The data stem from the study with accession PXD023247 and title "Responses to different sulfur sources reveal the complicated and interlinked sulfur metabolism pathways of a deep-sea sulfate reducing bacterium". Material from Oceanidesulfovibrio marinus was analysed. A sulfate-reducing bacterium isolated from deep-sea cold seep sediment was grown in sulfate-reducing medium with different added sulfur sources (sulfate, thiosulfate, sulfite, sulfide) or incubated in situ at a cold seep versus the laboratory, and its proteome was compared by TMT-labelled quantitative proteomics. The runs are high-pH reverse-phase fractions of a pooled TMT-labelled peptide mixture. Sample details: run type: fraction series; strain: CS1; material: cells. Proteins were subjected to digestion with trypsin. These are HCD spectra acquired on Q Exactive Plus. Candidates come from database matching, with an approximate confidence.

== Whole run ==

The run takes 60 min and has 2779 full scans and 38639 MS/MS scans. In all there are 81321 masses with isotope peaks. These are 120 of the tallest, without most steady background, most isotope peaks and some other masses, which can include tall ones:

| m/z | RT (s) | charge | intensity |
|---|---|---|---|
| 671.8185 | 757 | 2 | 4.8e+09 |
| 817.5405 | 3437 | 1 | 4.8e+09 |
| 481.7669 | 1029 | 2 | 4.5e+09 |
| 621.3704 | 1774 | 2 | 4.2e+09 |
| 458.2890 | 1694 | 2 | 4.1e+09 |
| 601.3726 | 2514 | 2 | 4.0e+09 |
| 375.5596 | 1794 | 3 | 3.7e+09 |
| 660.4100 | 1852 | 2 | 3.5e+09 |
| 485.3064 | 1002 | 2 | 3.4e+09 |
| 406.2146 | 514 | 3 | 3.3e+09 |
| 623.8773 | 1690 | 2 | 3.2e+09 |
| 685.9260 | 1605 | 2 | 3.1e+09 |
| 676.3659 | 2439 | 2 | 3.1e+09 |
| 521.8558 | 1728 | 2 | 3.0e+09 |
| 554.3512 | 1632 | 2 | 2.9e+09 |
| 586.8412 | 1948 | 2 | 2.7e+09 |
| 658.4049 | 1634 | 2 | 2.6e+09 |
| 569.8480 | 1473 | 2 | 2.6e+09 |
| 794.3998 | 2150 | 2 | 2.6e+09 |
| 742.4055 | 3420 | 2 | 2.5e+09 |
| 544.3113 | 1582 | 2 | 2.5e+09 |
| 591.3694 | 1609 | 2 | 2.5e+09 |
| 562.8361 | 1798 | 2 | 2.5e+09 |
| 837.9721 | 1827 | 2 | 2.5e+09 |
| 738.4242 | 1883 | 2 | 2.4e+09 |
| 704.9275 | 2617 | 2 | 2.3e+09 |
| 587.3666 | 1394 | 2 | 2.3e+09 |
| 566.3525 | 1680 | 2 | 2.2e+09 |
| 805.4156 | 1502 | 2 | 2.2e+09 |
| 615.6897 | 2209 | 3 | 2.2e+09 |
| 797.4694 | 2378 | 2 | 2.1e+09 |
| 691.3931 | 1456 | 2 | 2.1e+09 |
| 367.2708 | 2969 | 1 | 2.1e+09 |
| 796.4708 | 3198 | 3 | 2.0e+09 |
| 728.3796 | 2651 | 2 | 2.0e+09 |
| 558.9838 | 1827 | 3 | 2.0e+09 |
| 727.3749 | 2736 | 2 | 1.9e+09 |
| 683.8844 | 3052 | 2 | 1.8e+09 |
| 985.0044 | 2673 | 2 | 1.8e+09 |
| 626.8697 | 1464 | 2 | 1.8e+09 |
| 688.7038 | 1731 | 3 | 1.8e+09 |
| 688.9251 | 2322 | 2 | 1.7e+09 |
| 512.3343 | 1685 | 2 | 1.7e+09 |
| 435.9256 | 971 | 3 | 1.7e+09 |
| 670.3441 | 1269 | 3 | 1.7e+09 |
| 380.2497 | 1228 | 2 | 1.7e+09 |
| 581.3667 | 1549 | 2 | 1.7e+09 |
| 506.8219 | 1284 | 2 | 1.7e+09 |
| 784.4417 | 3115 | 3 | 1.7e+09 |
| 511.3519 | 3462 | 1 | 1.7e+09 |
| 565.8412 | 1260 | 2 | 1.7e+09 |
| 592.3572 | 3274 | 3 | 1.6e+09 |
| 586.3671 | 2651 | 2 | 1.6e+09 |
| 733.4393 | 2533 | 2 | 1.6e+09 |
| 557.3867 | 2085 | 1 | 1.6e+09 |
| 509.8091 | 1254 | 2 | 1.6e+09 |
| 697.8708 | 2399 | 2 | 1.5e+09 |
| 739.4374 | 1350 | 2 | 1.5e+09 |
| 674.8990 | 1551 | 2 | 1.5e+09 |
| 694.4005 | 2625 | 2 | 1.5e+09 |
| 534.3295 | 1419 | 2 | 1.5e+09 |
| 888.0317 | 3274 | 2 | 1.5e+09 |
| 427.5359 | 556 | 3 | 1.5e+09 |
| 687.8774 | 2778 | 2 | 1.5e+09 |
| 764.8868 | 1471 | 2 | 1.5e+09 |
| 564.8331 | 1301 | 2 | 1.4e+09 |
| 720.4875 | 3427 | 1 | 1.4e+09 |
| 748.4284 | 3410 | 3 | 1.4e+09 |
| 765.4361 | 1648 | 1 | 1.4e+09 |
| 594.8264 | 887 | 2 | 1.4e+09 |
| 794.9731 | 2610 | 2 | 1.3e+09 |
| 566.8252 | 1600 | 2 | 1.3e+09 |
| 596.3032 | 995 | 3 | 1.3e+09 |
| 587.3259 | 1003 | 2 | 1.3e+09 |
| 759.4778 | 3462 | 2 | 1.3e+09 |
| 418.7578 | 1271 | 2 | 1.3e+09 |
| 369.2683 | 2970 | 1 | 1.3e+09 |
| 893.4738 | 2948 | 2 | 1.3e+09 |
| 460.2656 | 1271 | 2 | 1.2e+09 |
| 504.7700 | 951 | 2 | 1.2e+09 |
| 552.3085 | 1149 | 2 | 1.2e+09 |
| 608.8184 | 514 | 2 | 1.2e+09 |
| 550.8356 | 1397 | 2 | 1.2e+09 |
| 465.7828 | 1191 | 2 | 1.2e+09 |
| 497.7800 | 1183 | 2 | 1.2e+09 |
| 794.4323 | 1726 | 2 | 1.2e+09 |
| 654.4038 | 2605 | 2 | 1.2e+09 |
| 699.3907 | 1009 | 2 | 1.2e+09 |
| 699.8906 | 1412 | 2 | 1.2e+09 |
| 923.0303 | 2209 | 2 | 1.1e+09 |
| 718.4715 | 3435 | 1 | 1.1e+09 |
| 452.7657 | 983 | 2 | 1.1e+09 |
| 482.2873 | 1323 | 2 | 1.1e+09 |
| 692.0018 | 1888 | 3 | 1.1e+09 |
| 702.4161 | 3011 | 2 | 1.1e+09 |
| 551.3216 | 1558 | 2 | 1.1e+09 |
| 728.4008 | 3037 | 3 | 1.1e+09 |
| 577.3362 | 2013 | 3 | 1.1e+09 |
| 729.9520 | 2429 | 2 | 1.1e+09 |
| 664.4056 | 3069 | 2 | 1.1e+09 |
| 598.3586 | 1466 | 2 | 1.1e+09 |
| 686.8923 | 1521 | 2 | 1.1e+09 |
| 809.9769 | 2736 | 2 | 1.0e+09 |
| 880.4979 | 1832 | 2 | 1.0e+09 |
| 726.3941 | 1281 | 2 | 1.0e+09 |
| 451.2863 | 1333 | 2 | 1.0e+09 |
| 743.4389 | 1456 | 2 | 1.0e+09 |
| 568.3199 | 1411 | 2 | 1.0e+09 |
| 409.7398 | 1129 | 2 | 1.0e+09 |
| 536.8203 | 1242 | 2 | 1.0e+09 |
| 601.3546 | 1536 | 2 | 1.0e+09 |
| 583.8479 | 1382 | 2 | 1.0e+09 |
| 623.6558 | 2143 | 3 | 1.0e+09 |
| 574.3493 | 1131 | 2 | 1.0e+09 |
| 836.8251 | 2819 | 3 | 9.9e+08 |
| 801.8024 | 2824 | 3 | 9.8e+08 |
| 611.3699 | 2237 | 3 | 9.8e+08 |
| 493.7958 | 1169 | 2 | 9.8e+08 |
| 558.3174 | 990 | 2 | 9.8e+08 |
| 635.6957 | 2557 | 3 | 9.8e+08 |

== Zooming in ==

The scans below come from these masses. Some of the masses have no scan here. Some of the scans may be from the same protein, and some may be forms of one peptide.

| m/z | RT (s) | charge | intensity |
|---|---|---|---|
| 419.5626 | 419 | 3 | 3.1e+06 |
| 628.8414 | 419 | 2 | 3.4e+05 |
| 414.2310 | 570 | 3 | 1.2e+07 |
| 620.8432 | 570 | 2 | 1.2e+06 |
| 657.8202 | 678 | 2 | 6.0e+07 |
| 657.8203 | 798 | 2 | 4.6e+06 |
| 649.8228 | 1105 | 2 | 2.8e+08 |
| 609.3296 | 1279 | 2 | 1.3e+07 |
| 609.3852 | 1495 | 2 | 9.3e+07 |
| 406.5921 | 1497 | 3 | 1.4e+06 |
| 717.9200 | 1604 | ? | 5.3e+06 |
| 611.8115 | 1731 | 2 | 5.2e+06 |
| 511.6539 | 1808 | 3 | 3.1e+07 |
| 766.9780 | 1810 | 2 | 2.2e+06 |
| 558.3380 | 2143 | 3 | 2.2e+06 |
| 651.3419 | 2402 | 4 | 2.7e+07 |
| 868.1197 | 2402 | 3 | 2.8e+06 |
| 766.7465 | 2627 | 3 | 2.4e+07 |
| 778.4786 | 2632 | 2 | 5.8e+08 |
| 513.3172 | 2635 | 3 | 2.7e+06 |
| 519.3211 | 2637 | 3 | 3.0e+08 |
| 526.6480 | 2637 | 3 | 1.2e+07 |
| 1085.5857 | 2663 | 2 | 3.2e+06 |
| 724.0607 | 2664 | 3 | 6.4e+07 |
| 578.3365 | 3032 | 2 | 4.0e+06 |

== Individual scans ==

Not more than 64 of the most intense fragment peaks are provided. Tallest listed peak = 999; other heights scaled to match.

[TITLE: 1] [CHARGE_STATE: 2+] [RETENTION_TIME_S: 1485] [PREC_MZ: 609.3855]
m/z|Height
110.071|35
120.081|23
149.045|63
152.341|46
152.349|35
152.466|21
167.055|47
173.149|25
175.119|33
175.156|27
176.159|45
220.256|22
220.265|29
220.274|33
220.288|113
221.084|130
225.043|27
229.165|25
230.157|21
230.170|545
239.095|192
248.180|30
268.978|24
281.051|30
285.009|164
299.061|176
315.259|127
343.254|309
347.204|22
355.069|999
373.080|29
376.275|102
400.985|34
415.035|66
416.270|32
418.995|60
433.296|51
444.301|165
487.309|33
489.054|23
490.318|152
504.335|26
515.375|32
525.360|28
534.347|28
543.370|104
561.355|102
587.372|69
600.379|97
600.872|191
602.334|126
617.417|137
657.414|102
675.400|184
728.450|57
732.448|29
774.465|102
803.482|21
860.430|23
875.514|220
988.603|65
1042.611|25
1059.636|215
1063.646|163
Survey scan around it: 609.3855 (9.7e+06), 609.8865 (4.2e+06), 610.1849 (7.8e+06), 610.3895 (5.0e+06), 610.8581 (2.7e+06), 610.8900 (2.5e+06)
Putative peptide: (tmt)-LTVNAGGK(tmt) (secure, 99%)
Source protein: Polyribonucleotide nucleotidyltransferase (pnp, A0ABX6NLN8)
Labelled peaks: tag ion 230.170, a1 315.259, b1 343.254, y1 376.275, y2-NH3 416.270, y2 433.296, b2 444.301, y3 490.318, a3 515.375, b3-H2O 525.360, b3 543.370, y4 561.355, prec-H2O^2 600.379, prec-NH3^2 600.872, b4 657.414, y5 675.400, b5 728.450, y6 774.465, y7 875.514

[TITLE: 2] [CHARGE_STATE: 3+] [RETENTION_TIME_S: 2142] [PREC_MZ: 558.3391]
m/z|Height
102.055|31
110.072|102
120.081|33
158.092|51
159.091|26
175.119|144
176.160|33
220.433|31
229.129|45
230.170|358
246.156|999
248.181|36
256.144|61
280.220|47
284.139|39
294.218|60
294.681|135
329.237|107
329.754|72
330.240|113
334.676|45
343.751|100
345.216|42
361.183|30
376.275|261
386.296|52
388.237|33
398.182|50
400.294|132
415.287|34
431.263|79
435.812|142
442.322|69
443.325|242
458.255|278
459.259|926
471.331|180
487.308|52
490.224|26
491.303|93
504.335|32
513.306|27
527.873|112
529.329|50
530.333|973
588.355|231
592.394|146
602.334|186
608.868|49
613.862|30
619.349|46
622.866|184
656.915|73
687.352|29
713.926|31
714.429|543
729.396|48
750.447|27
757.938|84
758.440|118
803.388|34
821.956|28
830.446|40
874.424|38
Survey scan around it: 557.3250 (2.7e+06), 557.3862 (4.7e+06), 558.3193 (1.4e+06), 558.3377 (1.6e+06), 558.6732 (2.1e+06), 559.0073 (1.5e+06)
Putative peptide: (tmt)-K(tmt)VLAALEEDAR (secure, 99%)
Source protein: Polyribonucleotide nucleotidyltransferase (pnp, A0ABX6NLN8)
Labelled peaks: imm. E 102.055, y1-NH3 158.092, y1 175.119, y2-NH3 229.129, tag ion 230.170, y2 246.156, b1^2 294.218, b2^2 343.751, y3 361.183, b3^2 400.294, b4^2 435.812, b5^2 471.331, y4 490.224, b6^2 527.873, b7^2 592.394, b8^2 656.915, b9^2 714.429, y7 803.388, y8 874.424

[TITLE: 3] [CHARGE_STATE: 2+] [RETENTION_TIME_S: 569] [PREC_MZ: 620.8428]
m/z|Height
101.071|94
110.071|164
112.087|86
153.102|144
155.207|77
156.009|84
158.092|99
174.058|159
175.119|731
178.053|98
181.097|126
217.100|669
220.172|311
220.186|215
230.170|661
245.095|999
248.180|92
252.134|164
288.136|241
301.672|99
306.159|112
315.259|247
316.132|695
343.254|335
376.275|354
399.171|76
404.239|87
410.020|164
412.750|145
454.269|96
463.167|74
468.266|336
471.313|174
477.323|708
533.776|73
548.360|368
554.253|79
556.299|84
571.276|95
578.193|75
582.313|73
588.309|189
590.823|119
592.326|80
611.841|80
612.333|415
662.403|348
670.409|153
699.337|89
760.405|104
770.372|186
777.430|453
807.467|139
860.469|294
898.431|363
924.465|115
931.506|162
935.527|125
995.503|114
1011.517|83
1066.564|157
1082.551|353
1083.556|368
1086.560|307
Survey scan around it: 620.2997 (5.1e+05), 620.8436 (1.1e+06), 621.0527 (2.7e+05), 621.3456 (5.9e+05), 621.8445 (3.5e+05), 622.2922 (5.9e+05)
Putative peptide: (tmt)-LQAQHQMR (secure, 99%)
Source protein: Polyribonucleotide nucleotidyltransferase (pnp, A0ABX6NLN8)
Labelled peaks: imm. Q 101.071, imm. H 110.071, imm. R-NH3 112.087, y1-NH3 158.092, y1 175.119, tag ion 230.170, y2 306.159, a1 315.259, b1 343.254, b5^2 404.239, b6^2 468.266, b2 471.313, y4-NH3 554.253, y4 571.276, prec-H2O^2 611.841, prec-NH3^2 612.333, b4 670.409, y5 699.337, y6 770.372, b5 807.467, y7 898.431, b6 935.527, b7 1066.564

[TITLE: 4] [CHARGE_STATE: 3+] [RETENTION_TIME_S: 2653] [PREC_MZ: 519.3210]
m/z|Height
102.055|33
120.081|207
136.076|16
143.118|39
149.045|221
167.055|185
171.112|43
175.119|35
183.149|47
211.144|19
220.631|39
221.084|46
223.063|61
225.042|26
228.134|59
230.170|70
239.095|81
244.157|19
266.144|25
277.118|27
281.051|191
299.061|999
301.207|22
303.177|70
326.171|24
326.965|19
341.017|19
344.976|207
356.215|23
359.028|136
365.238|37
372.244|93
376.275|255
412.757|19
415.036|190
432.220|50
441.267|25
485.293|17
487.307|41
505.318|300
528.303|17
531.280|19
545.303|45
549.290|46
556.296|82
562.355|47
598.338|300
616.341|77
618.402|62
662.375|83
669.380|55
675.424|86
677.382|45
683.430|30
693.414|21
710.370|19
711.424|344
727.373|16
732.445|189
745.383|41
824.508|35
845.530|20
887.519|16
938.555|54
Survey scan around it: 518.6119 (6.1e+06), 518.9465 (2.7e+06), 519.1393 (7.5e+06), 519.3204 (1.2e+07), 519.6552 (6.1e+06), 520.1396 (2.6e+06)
Putative peptide: (tmt)-AAPELLGGLEK(tmt) (secure, 99%)
Source protein: Polyribonucleotide nucleotidyltransferase (pnp, A0ABX6NLN8)
Labelled peaks: imm. E 102.055, internal-LGG 228.134, tag ion 230.170, y2-H2O^2 244.157, b1 301.207, internal-ELL 356.215, b2 372.244, y1 376.275, y2-H2O 487.307, y2 505.318, b4 598.338, y3 618.402, y4 675.424, a5 683.430, b5-H2O 693.414, b5 711.424, y5 732.445, b6 824.508, y6 845.530, b8 938.555
Looks chimeric with: (tmt)-M(ox)ATLFEALEQR, 3+, precursor 518.61. Ions: y1 175.119, y2 303.177, y3 432.220, y4 545.303, b3 549.290, y5 616.341, b4 662.375, y6 745.383

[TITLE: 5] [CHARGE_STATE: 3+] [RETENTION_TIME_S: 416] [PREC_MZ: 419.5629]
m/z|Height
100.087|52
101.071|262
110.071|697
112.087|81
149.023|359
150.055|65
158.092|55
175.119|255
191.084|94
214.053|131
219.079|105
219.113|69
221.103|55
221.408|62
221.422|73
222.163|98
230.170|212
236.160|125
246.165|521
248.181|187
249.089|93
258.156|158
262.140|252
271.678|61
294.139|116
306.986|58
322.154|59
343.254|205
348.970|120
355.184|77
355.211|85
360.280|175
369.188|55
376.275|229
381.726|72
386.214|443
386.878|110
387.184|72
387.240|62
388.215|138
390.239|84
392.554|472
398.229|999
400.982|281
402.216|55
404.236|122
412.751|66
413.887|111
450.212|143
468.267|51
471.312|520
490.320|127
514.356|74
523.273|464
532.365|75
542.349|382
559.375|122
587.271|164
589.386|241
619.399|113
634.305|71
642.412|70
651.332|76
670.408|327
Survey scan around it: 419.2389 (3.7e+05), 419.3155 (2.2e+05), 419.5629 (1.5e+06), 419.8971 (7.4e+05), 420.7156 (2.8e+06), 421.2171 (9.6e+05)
Relative to scan 3, the neutral mass is about 16.00 Da heavier. Shared peaks include that scan's b1, b2, b4, b5^2, b6^2 and y1. Moved by the same mass: scan 3's y2 to 322.154, y4 to 587.271.
Putative peptide: (tmt)-LQAQHQM(ox)R (secure, 99%)
Source protein: Polyribonucleotide nucleotidyltransferase (pnp, A0ABX6NLN8)
Labelled peaks: imm. Q 101.071, imm. H 110.071, imm. R-NH3 112.087, y1-NH3 158.092, y1 175.119, tag ion 230.170, y2-CH4SO 258.156, y4-CH4SO^2 262.140, y4^2 294.139, y2 322.154, b1 343.254, y3-CH4SO 386.214, prec-CH4SO^3 398.229, b5^2 404.236, prec-NH3^3 413.887, y3 450.212, b6^2 468.267, b2 471.312, a3 514.356, y4-CH4SO 523.273, b3 542.349, y4 587.271, a4 642.412, y5-CH4SO 651.332, b4 670.408

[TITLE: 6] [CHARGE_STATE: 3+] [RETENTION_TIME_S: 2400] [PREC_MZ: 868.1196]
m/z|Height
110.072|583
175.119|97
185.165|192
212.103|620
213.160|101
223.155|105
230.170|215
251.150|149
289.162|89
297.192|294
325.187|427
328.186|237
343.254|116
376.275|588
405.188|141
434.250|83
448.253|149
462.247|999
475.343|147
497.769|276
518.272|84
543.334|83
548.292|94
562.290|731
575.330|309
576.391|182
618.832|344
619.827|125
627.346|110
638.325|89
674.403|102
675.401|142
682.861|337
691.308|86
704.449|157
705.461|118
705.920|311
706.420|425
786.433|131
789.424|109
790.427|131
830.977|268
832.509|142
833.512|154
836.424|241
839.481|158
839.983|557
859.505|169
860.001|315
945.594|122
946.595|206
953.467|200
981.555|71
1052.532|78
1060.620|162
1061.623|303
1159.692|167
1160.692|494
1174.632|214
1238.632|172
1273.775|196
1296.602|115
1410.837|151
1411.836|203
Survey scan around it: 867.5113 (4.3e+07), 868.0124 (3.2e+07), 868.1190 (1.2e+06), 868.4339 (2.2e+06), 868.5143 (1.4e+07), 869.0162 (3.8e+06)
Putative peptide: (tmt)-AIEWGHAELQPLLQ(deam)AQHQM(ox)R (outside chance, 25%); or (tmt)-AIEWGHAELQPLLQAQHQ(deam)M(ox)R (outside chance, 20%); or (tmt)-AIEWGHAELQPLLQAQ(deam)HQM(ox)R (outside chance, 15%); or another sequence or form (uncertain, 40%)
Source protein: Polyribonucleotide nucleotidyltransferase (pnp, A0ABX6NLN8), if the peptide is right
Labelled peaks, taking the likeliest candidate: imm. H 110.072, y1 175.119, tag ion 230.170, b6^2 462.247, b7^2 497.769, b3 543.334, b8^2 562.290, b9^2 618.832, b10^2 682.861, b5 786.433, y10-CH4SO 1174.632, y10 1238.632

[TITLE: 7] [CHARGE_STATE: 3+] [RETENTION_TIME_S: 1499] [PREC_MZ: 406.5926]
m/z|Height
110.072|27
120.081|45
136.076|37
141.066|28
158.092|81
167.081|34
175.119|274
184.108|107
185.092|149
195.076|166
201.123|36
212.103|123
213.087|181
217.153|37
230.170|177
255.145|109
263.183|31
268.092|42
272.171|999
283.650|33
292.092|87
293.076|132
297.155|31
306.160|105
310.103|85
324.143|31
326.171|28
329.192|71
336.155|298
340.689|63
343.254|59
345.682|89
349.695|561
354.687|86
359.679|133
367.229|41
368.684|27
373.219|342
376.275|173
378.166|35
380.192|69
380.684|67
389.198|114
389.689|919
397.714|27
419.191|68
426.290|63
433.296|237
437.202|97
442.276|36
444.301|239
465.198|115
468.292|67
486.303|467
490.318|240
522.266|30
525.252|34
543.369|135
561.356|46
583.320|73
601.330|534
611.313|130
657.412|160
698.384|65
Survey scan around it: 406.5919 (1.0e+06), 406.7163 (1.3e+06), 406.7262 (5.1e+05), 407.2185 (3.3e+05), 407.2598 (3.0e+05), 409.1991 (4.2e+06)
Same neutral mass as scan 1, in a different charge state and at about the same time. The peaks in common include scan 1's b1, b2, b3, b4, y1, y2, y3 and y4.
Putative peptide: (tmt)-LTVNAGGK(tmt) (secure, 99%)
Source protein: Polyribonucleotide nucleotidyltransferase (pnp, A0ABX6NLN8)
Labelled peaks: y2^2 217.153, tag ion 230.170, b1 343.254, y1 376.275, b2-H2O 426.290, y2 433.296, b2 444.301, y3 490.318, b3 543.369, y4 561.356, b4 657.412

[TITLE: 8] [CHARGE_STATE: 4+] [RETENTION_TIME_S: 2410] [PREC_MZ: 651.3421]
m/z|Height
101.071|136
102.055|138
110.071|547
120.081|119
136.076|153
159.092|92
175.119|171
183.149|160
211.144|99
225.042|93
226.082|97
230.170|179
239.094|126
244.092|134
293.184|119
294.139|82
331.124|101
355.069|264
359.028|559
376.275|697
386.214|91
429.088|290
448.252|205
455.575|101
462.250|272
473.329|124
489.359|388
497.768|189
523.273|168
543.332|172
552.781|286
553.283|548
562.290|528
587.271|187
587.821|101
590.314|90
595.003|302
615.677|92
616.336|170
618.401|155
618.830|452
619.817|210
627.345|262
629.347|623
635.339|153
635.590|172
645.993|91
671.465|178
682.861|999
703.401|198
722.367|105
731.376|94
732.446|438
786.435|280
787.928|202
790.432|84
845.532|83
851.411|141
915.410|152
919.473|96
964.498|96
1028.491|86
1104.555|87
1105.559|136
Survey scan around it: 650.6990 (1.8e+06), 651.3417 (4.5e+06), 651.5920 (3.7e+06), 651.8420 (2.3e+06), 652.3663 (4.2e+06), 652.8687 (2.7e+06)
Compared with scan 5, this peptide measures about 1345.67 Da heavier. Shared peaks include that scan's y1, y4 and y4^2.
Putative peptide: (tmt)-AIEWGHAELQPLLQAQ(deam)HQM(ox)R (favoured, 65%); or (tmt)-AIEWGHAELQPLLQ(deam)AQHQM(ox)R (outside chance, 30%)
Source protein: Polyribonucleotide nucleotidyltransferase (pnp, A0ABX6NLN8)
Labelled peaks, taking the likeliest candidate: imm. Q 101.071, imm. E 102.055, imm. H 110.071, imm. W 159.092, y1 175.119, tag ion 230.170, y4^2 294.139, y3-CH4SO 386.214, b6^2 462.250, b7^2 497.768, y4-CH4SO 523.273, b3 543.332, b8-H2O^2 553.283, b8^2 562.290, y4 587.271, y10-CH4SO^2 587.821, b9^2 618.830, y10^2 619.817, prec-CH4SO^4 635.339, prec-CH4SO^4 13C 635.590, b10^2 682.861, b5 786.435, b12^2 787.928, y7-CH4SO 851.411, y7 915.410, y8-CH4SO 964.498, y8 1028.491, b8-H2O 1105.559

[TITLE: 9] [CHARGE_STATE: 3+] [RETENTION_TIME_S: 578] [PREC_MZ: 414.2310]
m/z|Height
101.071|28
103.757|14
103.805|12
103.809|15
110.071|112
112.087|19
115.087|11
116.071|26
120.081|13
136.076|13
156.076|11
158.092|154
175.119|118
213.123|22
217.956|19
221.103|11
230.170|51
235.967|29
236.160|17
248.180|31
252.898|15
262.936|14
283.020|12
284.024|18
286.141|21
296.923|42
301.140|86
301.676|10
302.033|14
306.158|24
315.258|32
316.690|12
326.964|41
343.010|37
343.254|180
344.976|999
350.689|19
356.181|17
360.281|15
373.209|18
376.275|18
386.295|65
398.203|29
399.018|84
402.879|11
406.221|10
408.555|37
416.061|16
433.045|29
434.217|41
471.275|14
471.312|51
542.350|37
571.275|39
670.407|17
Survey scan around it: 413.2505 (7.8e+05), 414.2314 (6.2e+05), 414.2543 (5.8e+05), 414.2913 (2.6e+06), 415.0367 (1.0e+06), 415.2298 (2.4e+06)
Same neutral mass as scan 3, at another charge and at about the same time. Recurring here: scan 3's b1, b2, b4, y1, y2 and y4.
Putative peptide: (tmt)-LQAQHQMR (secure, 99%)
Source protein: Polyribonucleotide nucleotidyltransferase (pnp, A0ABX6NLN8)
Labelled peaks: imm. Q 101.071, imm. H 110.071, imm. R-NH3 112.087, y1-NH3 158.092, y1 175.119, tag ion 230.170, y4^2 286.141, y2 306.158, a1 315.258, b1 343.254, prec-NH3^3 408.555, y3 434.217, b2 471.312, b3 542.350, y4 571.275, b4 670.407

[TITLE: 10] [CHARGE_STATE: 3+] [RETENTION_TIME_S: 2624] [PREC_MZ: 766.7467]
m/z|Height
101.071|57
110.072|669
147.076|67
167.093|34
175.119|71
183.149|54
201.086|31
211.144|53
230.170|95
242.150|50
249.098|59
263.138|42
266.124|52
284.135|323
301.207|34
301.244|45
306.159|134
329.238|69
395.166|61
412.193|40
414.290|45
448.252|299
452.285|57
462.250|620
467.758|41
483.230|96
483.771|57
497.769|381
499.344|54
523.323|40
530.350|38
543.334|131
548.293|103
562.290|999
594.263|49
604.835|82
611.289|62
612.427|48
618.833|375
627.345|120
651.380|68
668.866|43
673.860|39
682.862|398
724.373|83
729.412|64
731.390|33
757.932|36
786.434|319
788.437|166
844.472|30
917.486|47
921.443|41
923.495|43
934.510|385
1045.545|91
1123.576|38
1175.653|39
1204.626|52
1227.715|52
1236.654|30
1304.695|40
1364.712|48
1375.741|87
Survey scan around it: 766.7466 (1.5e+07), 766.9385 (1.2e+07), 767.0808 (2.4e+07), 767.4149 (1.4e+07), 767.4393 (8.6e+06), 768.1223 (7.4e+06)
Putative peptide: (tmt)-AIEWGHAELQPLLQAQHQ (secure, 99%)
Source protein: Polyribonucleotide nucleotidyltransferase (pnp, A0ABX6NLN8)
Labelled peaks: imm. Q 101.071, imm. H 110.072, y1 147.076, internal-PL-CO 183.149, internal-AE 201.086, internal-PL 211.144, tag ion 230.170, internal-LQ 242.150, y2-H2O 266.124, y2 284.135, b1 301.207, y3-NH3 395.166, y3 412.193, b2 414.290, internal-LQPL 452.285, b6^2 462.250, y8^2 467.758, y4 483.230, b7^2 497.769, internal-PLLQA 523.323, b3 543.334, b8^2 562.290, y5-NH3 594.263, y5 611.289, b9^2 618.833, internal-PLLQAQ 651.380, b10-H2O^2 673.860, b10^2 682.862, y6 724.373, b4 729.412, b11^2 731.390, b5 786.434, b13^2 844.472, y8-NH3 917.486, b6 923.495, y8 934.510, y9-NH3 1045.545, b8 1123.576, y10 1175.653, b9 1236.654, y11 1304.695, b10 1364.712, y12 1375.741

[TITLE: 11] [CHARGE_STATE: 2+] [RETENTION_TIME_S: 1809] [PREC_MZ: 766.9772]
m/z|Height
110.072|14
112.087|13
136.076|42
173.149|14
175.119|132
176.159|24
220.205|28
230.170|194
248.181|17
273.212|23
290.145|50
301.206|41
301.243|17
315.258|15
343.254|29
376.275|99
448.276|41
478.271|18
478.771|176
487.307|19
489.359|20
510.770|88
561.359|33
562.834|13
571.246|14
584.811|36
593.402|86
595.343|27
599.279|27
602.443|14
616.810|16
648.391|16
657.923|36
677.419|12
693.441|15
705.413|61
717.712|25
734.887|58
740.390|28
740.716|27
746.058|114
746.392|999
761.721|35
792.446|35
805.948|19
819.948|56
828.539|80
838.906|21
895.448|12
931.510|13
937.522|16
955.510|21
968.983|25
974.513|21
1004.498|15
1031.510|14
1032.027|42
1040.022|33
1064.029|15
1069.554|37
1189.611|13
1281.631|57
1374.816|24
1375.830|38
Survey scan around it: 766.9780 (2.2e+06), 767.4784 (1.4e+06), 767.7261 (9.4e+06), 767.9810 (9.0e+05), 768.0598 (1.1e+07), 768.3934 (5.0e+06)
Putative peptide: FAEK(tmt)PEILK(tmt) (probable, 90%)
Source protein: Polyribonucleotide nucleotidyltransferase (pnp, A0ABX6NLN8)
Labelled peaks: tag ion 230.170, y1 376.275, y2 489.359, y6^2 593.402, y3 602.443, y7^2 657.923, a4 677.419, y8^2 693.441, b4 705.413, y5 828.539, b6 931.510

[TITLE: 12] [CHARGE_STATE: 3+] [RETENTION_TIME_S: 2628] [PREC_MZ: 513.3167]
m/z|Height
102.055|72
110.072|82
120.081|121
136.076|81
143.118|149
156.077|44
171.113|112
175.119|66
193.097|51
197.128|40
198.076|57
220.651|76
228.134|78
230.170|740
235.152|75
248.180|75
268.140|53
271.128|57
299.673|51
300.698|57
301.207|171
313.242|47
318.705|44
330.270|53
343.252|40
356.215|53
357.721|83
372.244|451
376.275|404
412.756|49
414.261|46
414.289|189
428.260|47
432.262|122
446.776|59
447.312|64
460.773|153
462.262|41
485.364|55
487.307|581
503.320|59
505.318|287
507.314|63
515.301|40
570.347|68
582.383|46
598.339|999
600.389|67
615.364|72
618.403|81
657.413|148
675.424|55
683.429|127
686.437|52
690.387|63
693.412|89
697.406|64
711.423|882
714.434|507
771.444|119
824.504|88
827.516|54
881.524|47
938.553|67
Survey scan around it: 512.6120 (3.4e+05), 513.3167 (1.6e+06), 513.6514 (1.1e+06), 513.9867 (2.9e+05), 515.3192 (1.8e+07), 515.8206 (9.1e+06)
Relative to scan 4, the neutral mass is about 18.01 Da lighter. The peaks in common include scan 4's b1, b2, b4, b5, b6, b8 and y1. Shifted by that mass: scan 4's y2 to 487.307, y3 to 600.389, y4 to 657.413, y5 to 714.434, y6 to 827.516.
Putative peptide: (tmt)-AAPELLGGLE(-h2o)K(tmt) (favoured, 65%); or another sequence or form (outside chance, 35%)
Source protein: Polyribonucleotide nucleotidyltransferase (pnp, A0ABX6NLN8), if the peptide is right
Labelled peaks: imm. E 102.055, internal-LG-CO 143.118, internal-LG 171.113, internal-LGG 228.134, tag ion 230.170, y2-H2O^2 235.152, y3^2 300.698, b1 301.207, internal-ELL 356.215, y5^2 357.721, b2 372.244, y1 376.275, y6^2 414.261, y2 487.307, prec-H2O^3 507.314, a4 570.347, y3-H2O 582.383, b4 598.339, y3 600.389, y4 657.413, a5 683.429, b5-H2O 693.412, y5-NH3 697.406, b5 711.423, y5 714.434, b6 824.504, y6 827.516, b7 881.524, b8 938.553

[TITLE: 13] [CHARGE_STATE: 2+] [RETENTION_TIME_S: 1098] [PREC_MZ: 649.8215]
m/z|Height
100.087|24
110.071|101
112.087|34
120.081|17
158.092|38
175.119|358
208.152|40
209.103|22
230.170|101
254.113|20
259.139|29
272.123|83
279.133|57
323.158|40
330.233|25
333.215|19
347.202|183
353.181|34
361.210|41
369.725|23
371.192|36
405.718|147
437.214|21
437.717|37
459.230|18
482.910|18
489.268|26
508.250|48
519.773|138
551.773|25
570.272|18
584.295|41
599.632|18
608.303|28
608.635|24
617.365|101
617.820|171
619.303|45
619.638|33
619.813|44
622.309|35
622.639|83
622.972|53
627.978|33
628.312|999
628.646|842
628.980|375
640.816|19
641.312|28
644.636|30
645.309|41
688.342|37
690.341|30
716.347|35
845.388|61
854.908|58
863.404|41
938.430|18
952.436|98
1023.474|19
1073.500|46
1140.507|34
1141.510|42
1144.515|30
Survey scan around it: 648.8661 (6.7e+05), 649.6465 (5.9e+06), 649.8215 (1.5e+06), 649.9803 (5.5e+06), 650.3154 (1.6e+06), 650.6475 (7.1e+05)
Putative peptide: (tmt)-MQSNFDATR (secure, 99%)
Source protein: Polyribonucleotide nucleotidyltransferase (pnp, A0ABX6NLN8)
Labelled peaks: imm. R-NH3 112.087, imm. F 120.081, y1-NH3 158.092, y1 175.119, tag ion 230.170, y2-NH3 259.139, a1 333.215, y3 347.202, b1 361.210, b2 489.268, prec-H2O^2 640.816, prec-NH3^2 641.312, b4 690.341, y8 938.430, b6 952.436, b7 1023.474
Looks chimeric with: (tmt)-M(ox)RPEDLDEAHAFDR, 3+, precursor 649.65. Ions: y3 437.214, y4 508.250, y5 645.309, y6 716.347, y7 845.388, y9 1073.500

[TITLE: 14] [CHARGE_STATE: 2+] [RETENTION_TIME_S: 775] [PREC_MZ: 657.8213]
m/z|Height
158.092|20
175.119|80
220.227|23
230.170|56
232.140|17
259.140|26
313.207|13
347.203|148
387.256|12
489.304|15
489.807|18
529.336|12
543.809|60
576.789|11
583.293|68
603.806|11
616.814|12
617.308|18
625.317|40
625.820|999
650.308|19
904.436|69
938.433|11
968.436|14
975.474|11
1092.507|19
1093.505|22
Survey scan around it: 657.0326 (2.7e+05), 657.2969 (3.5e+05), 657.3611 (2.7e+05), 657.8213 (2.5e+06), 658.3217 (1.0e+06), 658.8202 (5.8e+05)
Relative to scan 13, this peptide measures about 16.00 Da heavier. Recurring here: scan 13's y1, y3 and y8. Moved by the same mass: that scan's b6 to 968.436.
Putative peptide: (tmt)-M(ox)QSNFDATR (probable, 90%)
Source protein: Polyribonucleotide nucleotidyltransferase (pnp, A0ABX6NLN8)
Labelled peaks: y1-NH3 158.092, y1 175.119, tag ion 230.170, y2-NH3 259.140, y3 347.203, prec-CH4SO^2 625.820, b6-CH4SO 904.436, y8 938.433, b6 968.436, b7-CH4SO 975.474

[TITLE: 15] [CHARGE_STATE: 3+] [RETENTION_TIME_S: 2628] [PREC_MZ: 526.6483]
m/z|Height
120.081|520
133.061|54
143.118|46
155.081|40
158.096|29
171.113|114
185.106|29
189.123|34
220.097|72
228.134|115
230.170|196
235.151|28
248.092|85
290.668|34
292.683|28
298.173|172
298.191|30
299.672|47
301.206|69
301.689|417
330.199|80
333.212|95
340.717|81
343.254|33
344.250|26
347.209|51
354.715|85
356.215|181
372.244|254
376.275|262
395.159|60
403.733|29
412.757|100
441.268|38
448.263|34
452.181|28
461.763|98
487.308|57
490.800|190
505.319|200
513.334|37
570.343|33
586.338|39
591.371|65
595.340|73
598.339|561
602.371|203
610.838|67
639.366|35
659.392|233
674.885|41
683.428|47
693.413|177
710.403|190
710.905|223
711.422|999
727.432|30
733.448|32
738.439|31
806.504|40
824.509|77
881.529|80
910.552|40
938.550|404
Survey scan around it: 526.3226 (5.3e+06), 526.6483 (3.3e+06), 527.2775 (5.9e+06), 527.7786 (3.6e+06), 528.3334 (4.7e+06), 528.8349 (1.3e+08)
Compared with scan 4, the neutral mass is about 21.98 Da heavier. The peaks in common include that scan's b1, b2, b4, b5, b6, b8 and y1.
Putative peptide: (tmt)-AAPELLGGLEK(tmt) with a sodium ion in place of a proton (+21.982 Da); the site is not settled (probable, 90%)
Source protein: Polyribonucleotide nucleotidyltransferase (pnp, A0ABX6NLN8)
Labelled peaks: internal-LG-CO 143.118, internal-LG 171.113, internal-LGG 228.134, tag ion 230.170, b1 301.206, a2 344.250, internal-ELL 356.215, b2 372.244, y1 376.275, y7^2 490.800, a4 570.343, y9-NH3^2 595.340, b4 598.339, y10^2 639.366, a5 683.428, b5-H2O 693.413, b5 711.422, b6 824.509, b7 881.529, a8 910.552, b8 938.550

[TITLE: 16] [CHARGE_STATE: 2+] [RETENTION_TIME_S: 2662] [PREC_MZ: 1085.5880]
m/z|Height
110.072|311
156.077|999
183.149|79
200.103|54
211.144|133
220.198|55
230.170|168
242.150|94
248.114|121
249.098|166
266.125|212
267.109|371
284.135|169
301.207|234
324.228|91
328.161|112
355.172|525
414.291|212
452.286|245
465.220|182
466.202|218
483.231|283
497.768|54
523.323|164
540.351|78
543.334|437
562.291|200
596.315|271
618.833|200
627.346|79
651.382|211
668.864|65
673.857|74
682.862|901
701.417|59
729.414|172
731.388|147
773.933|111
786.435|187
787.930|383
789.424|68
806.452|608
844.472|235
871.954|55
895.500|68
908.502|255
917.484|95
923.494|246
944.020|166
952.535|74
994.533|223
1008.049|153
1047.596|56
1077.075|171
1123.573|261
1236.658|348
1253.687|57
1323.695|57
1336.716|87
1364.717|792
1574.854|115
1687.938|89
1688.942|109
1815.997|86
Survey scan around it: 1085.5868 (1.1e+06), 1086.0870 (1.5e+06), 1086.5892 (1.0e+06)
Compared with scan 10, this peptide measures about 128.06 Da lighter. Recurring here: that scan's b8, b8^2, b9, b9^2, b10, b10^2, b11^2 and b13^2. Shifted by that mass: scan 10's y2 to 156.077 (y1 here), y3 to 284.135 (y2 here), y4 to 355.172 (y3 here), y5 to 483.231 (y4 here), y6 to 596.315 (y5 here).
Putative peptide: (tmt)-AIEWGHAELQPLLQAQH (secure, 99%)
Source protein: Polyribonucleotide nucleotidyltransferase (pnp, A0ABX6NLN8)
Labelled peaks: imm. H 110.072, y1 156.077, internal-PL-CO 183.149, internal-QA 200.103, internal-PL 211.144, tag ion 230.170, internal-LQ 242.150, y2-H2O 266.125, y2-NH3 267.109, y2 284.135, b1 301.207, internal-PLL 324.228, internal-QAQ 328.161, y3 355.172, b2 414.291, internal-LQPL 452.286, y4-H2O 465.220, y4-NH3 466.202, y4 483.231, internal-PLLQA 523.323, b3 543.334, b8^2 562.291, y5 596.315, b9^2 618.833, internal-PLLQAQ 651.382, b10-H2O^2 673.857, b10^2 682.862, a4 701.417, b4 729.414, b11^2 731.388, b5 786.435, b12^2 787.930, y7-NH3 789.424, y7 806.452, b13^2 844.472, a6 895.500, b14^2 908.502, y8-NH3 917.484, b6 923.494, b15^2 944.020, b7 994.533, b16^2 1008.049, y9 1047.596, prec-NH3^2 1077.075, b8 1123.573, b9 1236.658, a10 1336.716, b10 1364.717, b12 1574.854, b13 1687.938, b13 13C 1688.942, b14 1815.997

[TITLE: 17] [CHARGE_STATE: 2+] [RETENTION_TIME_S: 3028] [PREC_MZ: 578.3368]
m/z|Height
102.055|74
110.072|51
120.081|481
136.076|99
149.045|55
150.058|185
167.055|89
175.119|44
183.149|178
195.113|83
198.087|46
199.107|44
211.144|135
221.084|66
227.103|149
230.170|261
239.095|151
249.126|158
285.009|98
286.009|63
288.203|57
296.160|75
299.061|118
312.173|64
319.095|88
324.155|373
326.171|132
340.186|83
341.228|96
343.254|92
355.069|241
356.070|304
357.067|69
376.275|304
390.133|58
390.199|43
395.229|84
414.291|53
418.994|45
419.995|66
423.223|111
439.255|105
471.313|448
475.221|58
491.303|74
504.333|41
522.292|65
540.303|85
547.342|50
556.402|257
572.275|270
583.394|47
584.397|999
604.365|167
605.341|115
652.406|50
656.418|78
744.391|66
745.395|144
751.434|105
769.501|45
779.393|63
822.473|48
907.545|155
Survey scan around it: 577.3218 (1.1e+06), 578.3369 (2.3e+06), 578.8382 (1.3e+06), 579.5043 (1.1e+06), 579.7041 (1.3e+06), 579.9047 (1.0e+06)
Putative peptide: (tmt)-IAGIPPEVM (secure, 99%)
Source protein: Polyribonucleotide nucleotidyltransferase (pnp, A0ABX6NLN8)
Labelled peaks: imm. E 102.055, y1 150.058, tag ion 230.170, y2 249.126, internal-PPE 324.155, internal-PEV 326.171, b1 343.254, b2 414.291, internal-PPEV 423.223, b3 471.313, y4 475.221, a4 556.402, y5 572.275, b4 584.397, b7 907.545

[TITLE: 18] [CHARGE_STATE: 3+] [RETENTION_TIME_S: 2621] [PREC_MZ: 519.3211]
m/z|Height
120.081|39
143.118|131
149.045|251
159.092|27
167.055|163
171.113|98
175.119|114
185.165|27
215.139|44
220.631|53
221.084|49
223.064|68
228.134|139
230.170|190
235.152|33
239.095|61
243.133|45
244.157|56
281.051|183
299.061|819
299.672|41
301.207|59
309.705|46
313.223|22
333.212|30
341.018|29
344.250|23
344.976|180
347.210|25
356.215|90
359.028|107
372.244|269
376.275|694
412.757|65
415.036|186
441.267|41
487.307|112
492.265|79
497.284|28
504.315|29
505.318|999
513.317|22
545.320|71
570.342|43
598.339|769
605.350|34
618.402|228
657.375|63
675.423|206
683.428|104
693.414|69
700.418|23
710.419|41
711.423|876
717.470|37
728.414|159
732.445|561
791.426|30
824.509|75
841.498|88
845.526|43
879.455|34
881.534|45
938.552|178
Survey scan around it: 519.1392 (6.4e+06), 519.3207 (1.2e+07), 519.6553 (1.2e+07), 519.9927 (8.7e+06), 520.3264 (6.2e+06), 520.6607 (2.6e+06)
Same precursor as scan 4. Shared peaks include scan 4's b6, b8, y1, y2, y3, y4, y5 and y6.
Putative peptide: (tmt)-AAPELLGGLEK(tmt) (secure, 99%)
Source protein: Polyribonucleotide nucleotidyltransferase (pnp, A0ABX6NLN8)
Labelled peaks: internal-LG-CO 143.118, internal-LG 171.113, internal-EL-CO 215.139, internal-LGG 228.134, tag ion 230.170, internal-EL 243.133, y2-H2O^2 244.157, b1 301.207, y3^2 309.705, a2 344.250, internal-ELL 356.215, b2 372.244, y1 376.275, y2-H2O 487.307, y2 505.318, prec-H2O^3 513.317, a4 570.342, b4 598.339, y3 618.402, y4 675.423, a5 683.428, b5-H2O 693.414, b5 711.423, y5 732.445, b6 824.509, y6 845.526, b7 881.534, b8 938.552

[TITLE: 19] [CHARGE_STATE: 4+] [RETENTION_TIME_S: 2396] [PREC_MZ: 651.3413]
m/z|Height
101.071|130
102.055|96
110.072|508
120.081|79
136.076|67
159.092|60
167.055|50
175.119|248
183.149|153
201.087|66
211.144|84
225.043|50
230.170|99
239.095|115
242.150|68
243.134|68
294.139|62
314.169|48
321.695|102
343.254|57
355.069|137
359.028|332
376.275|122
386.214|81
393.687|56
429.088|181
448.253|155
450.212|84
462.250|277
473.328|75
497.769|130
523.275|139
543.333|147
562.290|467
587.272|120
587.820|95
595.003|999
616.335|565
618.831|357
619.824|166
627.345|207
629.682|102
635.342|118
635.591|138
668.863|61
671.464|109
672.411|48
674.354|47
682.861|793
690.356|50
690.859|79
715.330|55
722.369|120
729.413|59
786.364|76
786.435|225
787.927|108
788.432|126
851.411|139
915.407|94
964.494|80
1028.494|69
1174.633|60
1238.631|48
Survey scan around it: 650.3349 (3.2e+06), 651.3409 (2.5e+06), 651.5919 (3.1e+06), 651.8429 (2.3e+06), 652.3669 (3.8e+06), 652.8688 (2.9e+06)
Compared with scan 5, this peptide measures about 1345.67 Da heavier. Recurring here: that scan's y1, y3, y4 and y4^2.
Putative peptide: (tmt)-AIEWGHAELQPLLQ(deam)AQHQM(ox)R (secure, 98%)
Source protein: Polyribonucleotide nucleotidyltransferase (pnp, A0ABX6NLN8)
Labelled peaks: imm. Q 101.071, imm. E 102.055, imm. H 110.072, imm. W 159.092, y1 175.119, internal-PL-CO 183.149, internal-AE 201.087, internal-PL 211.144, tag ion 230.170, internal-LQ 242.150, internal-IE 243.134, y4^2 294.139, internal-AEL 314.169, y3-CH4SO 386.214, y6^2 393.687, y3 450.212, b6^2 462.250, b7^2 497.769, y4-CH4SO 523.275, b3 543.333, b8^2 562.290, y4 587.272, y10-CH4SO^2 587.820, b9^2 618.831, y10^2 619.824, prec-CH4SO^4 635.342, prec-CH4SO^4 13C 635.591, b10-NH3^2 674.354, b10^2 682.861, y5 715.330, y6-CH4SO 722.369, b4 729.413, y6 786.364, b5 786.435, b12^2 787.927, b12^2 13C 788.432, y7-CH4SO 851.411, y7 915.407, y8-CH4SO 964.494, y8 1028.494, y10-CH4SO 1174.633, y10 1238.631

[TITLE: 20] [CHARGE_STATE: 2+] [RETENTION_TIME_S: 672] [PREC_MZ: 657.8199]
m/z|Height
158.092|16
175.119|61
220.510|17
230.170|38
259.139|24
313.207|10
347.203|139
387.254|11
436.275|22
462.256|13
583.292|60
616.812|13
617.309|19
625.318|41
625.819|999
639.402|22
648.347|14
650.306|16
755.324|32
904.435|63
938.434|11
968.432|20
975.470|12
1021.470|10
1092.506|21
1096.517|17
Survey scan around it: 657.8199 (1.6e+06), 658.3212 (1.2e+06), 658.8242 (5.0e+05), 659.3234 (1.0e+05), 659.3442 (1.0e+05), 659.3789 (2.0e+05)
Same precursor as scan 14, but 2 min earlier. Recurring here: scan 14's b6, y1, y3 and y8.
Putative peptide: (tmt)-M(ox)QSNFDATR (probable, 90%)
Source protein: Polyribonucleotide nucleotidyltransferase (pnp, A0ABX6NLN8)
Labelled peaks: y1-NH3 158.092, y1 175.119, tag ion 230.170, y2-NH3 259.139, y3 347.203, prec-CH4SO^2 625.819, b6-CH4SO 904.435, y8 938.434, b6 968.432, b7-CH4SO 975.470, b7-H2O 1021.470

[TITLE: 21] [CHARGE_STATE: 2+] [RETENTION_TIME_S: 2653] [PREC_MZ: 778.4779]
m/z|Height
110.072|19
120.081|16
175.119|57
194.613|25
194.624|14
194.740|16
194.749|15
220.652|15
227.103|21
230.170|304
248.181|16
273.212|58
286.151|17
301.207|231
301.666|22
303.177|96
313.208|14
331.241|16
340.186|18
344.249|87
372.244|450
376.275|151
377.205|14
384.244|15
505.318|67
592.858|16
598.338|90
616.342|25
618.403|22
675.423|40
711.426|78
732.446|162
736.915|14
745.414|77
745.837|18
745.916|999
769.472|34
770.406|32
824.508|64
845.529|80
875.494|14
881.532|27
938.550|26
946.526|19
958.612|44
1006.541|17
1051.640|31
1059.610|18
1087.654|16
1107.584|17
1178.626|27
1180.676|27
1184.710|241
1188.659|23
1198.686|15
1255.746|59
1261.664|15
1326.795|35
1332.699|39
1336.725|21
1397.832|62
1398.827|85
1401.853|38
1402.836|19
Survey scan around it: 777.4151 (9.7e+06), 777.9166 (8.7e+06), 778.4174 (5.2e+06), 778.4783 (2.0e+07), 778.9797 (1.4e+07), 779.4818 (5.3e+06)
Same neutral mass as scan 4, in a different charge state and at about the same time. The peaks in common include that scan's b6, b8, y1, y2, y3, y4, y5 and y6.
Putative peptide: (tmt)-AAPELLGGLEK(tmt) (secure, 99%)
Source protein: Polyribonucleotide nucleotidyltransferase (pnp, A0ABX6NLN8)
Labelled peaks: internal-PE 227.103, tag ion 230.170, a1 273.212, b1 301.207, internal-PEL 340.186, a2 344.249, b2 372.244, y1 376.275, y2 505.318, y9^2 592.858, b4 598.338, y3 618.403, y4 675.423, b5 711.426, y5 732.446, prec-H2O^2 769.472, b6 824.508, y6 845.529, b7 881.532, b8 938.550, y7 958.612, b9 1051.640, y8 1087.654, b10 1180.676, y9 1184.710, y10 1255.746

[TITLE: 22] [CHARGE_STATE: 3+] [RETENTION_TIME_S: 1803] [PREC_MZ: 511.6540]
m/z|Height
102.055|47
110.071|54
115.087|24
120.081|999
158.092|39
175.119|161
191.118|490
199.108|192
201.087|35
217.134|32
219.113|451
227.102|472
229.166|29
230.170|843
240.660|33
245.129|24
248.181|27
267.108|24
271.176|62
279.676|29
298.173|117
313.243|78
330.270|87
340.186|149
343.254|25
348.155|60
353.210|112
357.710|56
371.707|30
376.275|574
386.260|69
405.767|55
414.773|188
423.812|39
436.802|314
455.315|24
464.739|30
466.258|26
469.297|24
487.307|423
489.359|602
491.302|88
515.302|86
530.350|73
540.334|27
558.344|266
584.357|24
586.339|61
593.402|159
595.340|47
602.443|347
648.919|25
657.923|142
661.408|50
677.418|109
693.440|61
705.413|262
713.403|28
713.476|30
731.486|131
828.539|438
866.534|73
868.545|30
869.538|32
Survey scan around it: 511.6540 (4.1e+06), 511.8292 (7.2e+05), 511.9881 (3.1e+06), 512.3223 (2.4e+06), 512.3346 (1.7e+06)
The same neutral mass as scan 11, in a different charge state and at about the same time. Shared peaks include scan 11's b4, y1, y2, y3, y5, y6^2, y7^2 and y8^2.
Putative peptide: FAEK(tmt)PEILK(tmt) (secure, 99%)
Source protein: Polyribonucleotide nucleotidyltransferase (pnp, A0ABX6NLN8)
Labelled peaks: imm. E 102.055, imm. F 120.081, a2 191.118, internal-PE-CO 199.108, internal-AE 201.087, b2 219.113, internal-PE 227.102, tag ion 230.170, internal-PEI 340.186, b3 348.155, b4^2 353.210, y1 376.275, y5-H2O^2 405.767, y5^2 414.773, internal-K(tmt)P 455.315, b6^2 466.258, internal-EK(tmt)-H2O 469.297, internal-EK(tmt) 487.307, y2 489.359, internal-AEK(tmt)-H2O 540.334, internal-AEK(tmt) 558.344, internal-EK(tmt)P 584.357, y6^2 593.402, y3 602.443, y7-H2O^2 648.919, y7^2 657.923, a4 677.418, y8^2 693.440, b4 705.413, internal-EK(tmt)PE 713.403, y4-H2O 713.476, y4 731.486, y5 828.539

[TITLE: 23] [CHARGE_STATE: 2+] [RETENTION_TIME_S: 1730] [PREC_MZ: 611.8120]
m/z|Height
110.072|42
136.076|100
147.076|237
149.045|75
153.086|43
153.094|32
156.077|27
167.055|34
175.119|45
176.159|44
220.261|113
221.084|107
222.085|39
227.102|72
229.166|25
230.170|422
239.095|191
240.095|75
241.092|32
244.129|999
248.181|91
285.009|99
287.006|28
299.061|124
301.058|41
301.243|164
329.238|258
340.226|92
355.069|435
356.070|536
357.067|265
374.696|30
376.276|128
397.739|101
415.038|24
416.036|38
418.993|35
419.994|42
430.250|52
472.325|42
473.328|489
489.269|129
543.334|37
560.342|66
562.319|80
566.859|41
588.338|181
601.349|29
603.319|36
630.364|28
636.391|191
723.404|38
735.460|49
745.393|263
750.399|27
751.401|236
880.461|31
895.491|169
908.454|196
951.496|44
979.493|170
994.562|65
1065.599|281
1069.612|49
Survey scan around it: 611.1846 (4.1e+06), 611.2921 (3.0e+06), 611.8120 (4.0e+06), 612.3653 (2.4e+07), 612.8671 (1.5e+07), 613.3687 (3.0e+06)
Putative peptide: (tmt)-AELSDYAPQ (secure, 99%)
Source protein: Polyribonucleotide nucleotidyltransferase (pnp, A0ABX6NLN8)
Labelled peaks: imm. Y 136.076, y1 147.076, y2-NH3 227.102, tag ion 230.170, y2 244.129, b2 430.250, b3 543.334, b4 630.364, b5 745.393, a6 880.461, b6 908.454, a7 951.496, b7 979.493

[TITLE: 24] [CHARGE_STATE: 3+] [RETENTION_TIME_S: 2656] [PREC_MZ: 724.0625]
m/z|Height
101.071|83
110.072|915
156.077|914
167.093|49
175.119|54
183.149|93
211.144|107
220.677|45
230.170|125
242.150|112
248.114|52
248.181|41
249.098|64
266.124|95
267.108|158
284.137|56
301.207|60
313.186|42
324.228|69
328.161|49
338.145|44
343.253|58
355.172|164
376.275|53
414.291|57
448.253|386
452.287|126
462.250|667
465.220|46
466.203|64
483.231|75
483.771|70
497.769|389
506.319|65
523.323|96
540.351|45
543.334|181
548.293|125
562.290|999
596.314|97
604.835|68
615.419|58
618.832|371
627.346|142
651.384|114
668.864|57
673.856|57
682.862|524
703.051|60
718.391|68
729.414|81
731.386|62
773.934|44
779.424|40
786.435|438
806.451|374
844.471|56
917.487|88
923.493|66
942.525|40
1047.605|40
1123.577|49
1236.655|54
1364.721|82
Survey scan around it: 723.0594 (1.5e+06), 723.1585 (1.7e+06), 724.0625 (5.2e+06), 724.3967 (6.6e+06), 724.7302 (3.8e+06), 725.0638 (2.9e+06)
Same neutral mass as scan 16, in a different charge state and at about the same time. Shared peaks include scan 16's b11^2, b13^2, y1, y2, y3, y4, y5 and y7.
Putative peptide: (tmt)-AIEWGHAELQPLLQAQH (secure, 99%)
Source protein: Polyribonucleotide nucleotidyltransferase (pnp, A0ABX6NLN8)
Labelled peaks: imm. Q 101.071, imm. H 110.072, y1 156.077, internal-PL-CO 183.149, internal-PL 211.144, tag ion 230.170, internal-LQ 242.150, y2-H2O 266.124, y2-NH3 267.108, y2 284.137, b1 301.207, internal-LQA 313.186, internal-PLL 324.228, internal-QAQ 328.161, y3-NH3 338.145, y3 355.172, b2 414.291, internal-LQPL 452.287, b6^2 462.250, y4-H2O 465.220, y4-NH3 466.203, y4 483.231, b7^2 497.769, internal-PLLQA 523.323, b3 543.334, b8^2 562.290, y5 596.314, b9^2 618.832, internal-PLLQAQ 651.384, b10-H2O^2 673.856, b10^2 682.862, b4 729.414, b11^2 731.386, b12-NH3^2 779.424, b5 786.435, y7 806.451, b13^2 844.471, y8-NH3 917.487, b6 923.493, b8 1123.577, b9 1236.655, b10 1364.721

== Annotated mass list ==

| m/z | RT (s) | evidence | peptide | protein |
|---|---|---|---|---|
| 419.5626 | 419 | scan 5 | (tmt)-LQAQHQM(ox)R | pnp |
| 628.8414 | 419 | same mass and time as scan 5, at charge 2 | (tmt)-LQAQHQM(ox)R | pnp |
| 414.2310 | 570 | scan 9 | (tmt)-LQAQHQMR | pnp |
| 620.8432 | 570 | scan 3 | (tmt)-LQAQHQMR | pnp |
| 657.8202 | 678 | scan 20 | (tmt)-M(ox)QSNFDATR | pnp |
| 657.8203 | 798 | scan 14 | (tmt)-M(ox)QSNFDATR | pnp |
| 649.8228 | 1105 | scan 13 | (tmt)-MQSNFDATR | pnp |
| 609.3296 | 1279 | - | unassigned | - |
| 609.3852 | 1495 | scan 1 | (tmt)-LTVNAGGK(tmt) | pnp |
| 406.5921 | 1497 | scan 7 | (tmt)-LTVNAGGK(tmt) | pnp |
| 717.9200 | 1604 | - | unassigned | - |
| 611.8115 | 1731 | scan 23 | (tmt)-AELSDYAPQ | pnp |
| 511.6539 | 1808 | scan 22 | FAEK(tmt)PEILK(tmt) | pnp |
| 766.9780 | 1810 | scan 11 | FAEK(tmt)PEILK(tmt) | pnp |
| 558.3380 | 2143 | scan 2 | (tmt)-K(tmt)VLAALEEDAR | pnp |
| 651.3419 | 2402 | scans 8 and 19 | (tmt)-AIEWGHAELQPLLQ(deam)AQHQM(ox)R | pnp |
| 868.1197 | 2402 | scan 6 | (tmt)-AIEWGHAELQPLLQ(deam)AQHQM(ox)R (only a guess) | pnp, if the peptide is right |
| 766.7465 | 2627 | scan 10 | (tmt)-AIEWGHAELQPLLQAQHQ | pnp |
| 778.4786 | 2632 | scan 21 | (tmt)-AAPELLGGLEK(tmt) | pnp |
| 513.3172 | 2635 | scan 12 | (tmt)-AAPELLGGLE(-h2o)K(tmt) (uncertain) | pnp, if the peptide is right |
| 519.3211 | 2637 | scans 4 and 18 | (tmt)-AAPELLGGLEK(tmt) | pnp |
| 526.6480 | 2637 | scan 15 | (tmt)-AAPELLGGLEK(tmt) and a sodium ion in place of a proton (+21.982 Da), position not fixed by the fragments | pnp |
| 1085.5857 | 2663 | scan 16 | (tmt)-AIEWGHAELQPLLQAQH | pnp |
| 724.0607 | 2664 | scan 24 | (tmt)-AIEWGHAELQPLLQAQH | pnp |
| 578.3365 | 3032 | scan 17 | (tmt)-IAGIPPEVM | pnp |

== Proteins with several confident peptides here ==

- Scans 1, 2, 3, 4, 5, 7, 8, 9, 10, 11, 13, 14, 15, 16, 17, 18, 19, 20, 21, 22, 23 and 24: 11 peptides of Polyribonucleotide nucleotidyltransferase (pnp, A0ABX6NLN8). These scans cover residues 1-17, 207-226, 279-309, 517-525 and 552-560 of its 757 residues. Scans 6 and 12 may belong here too.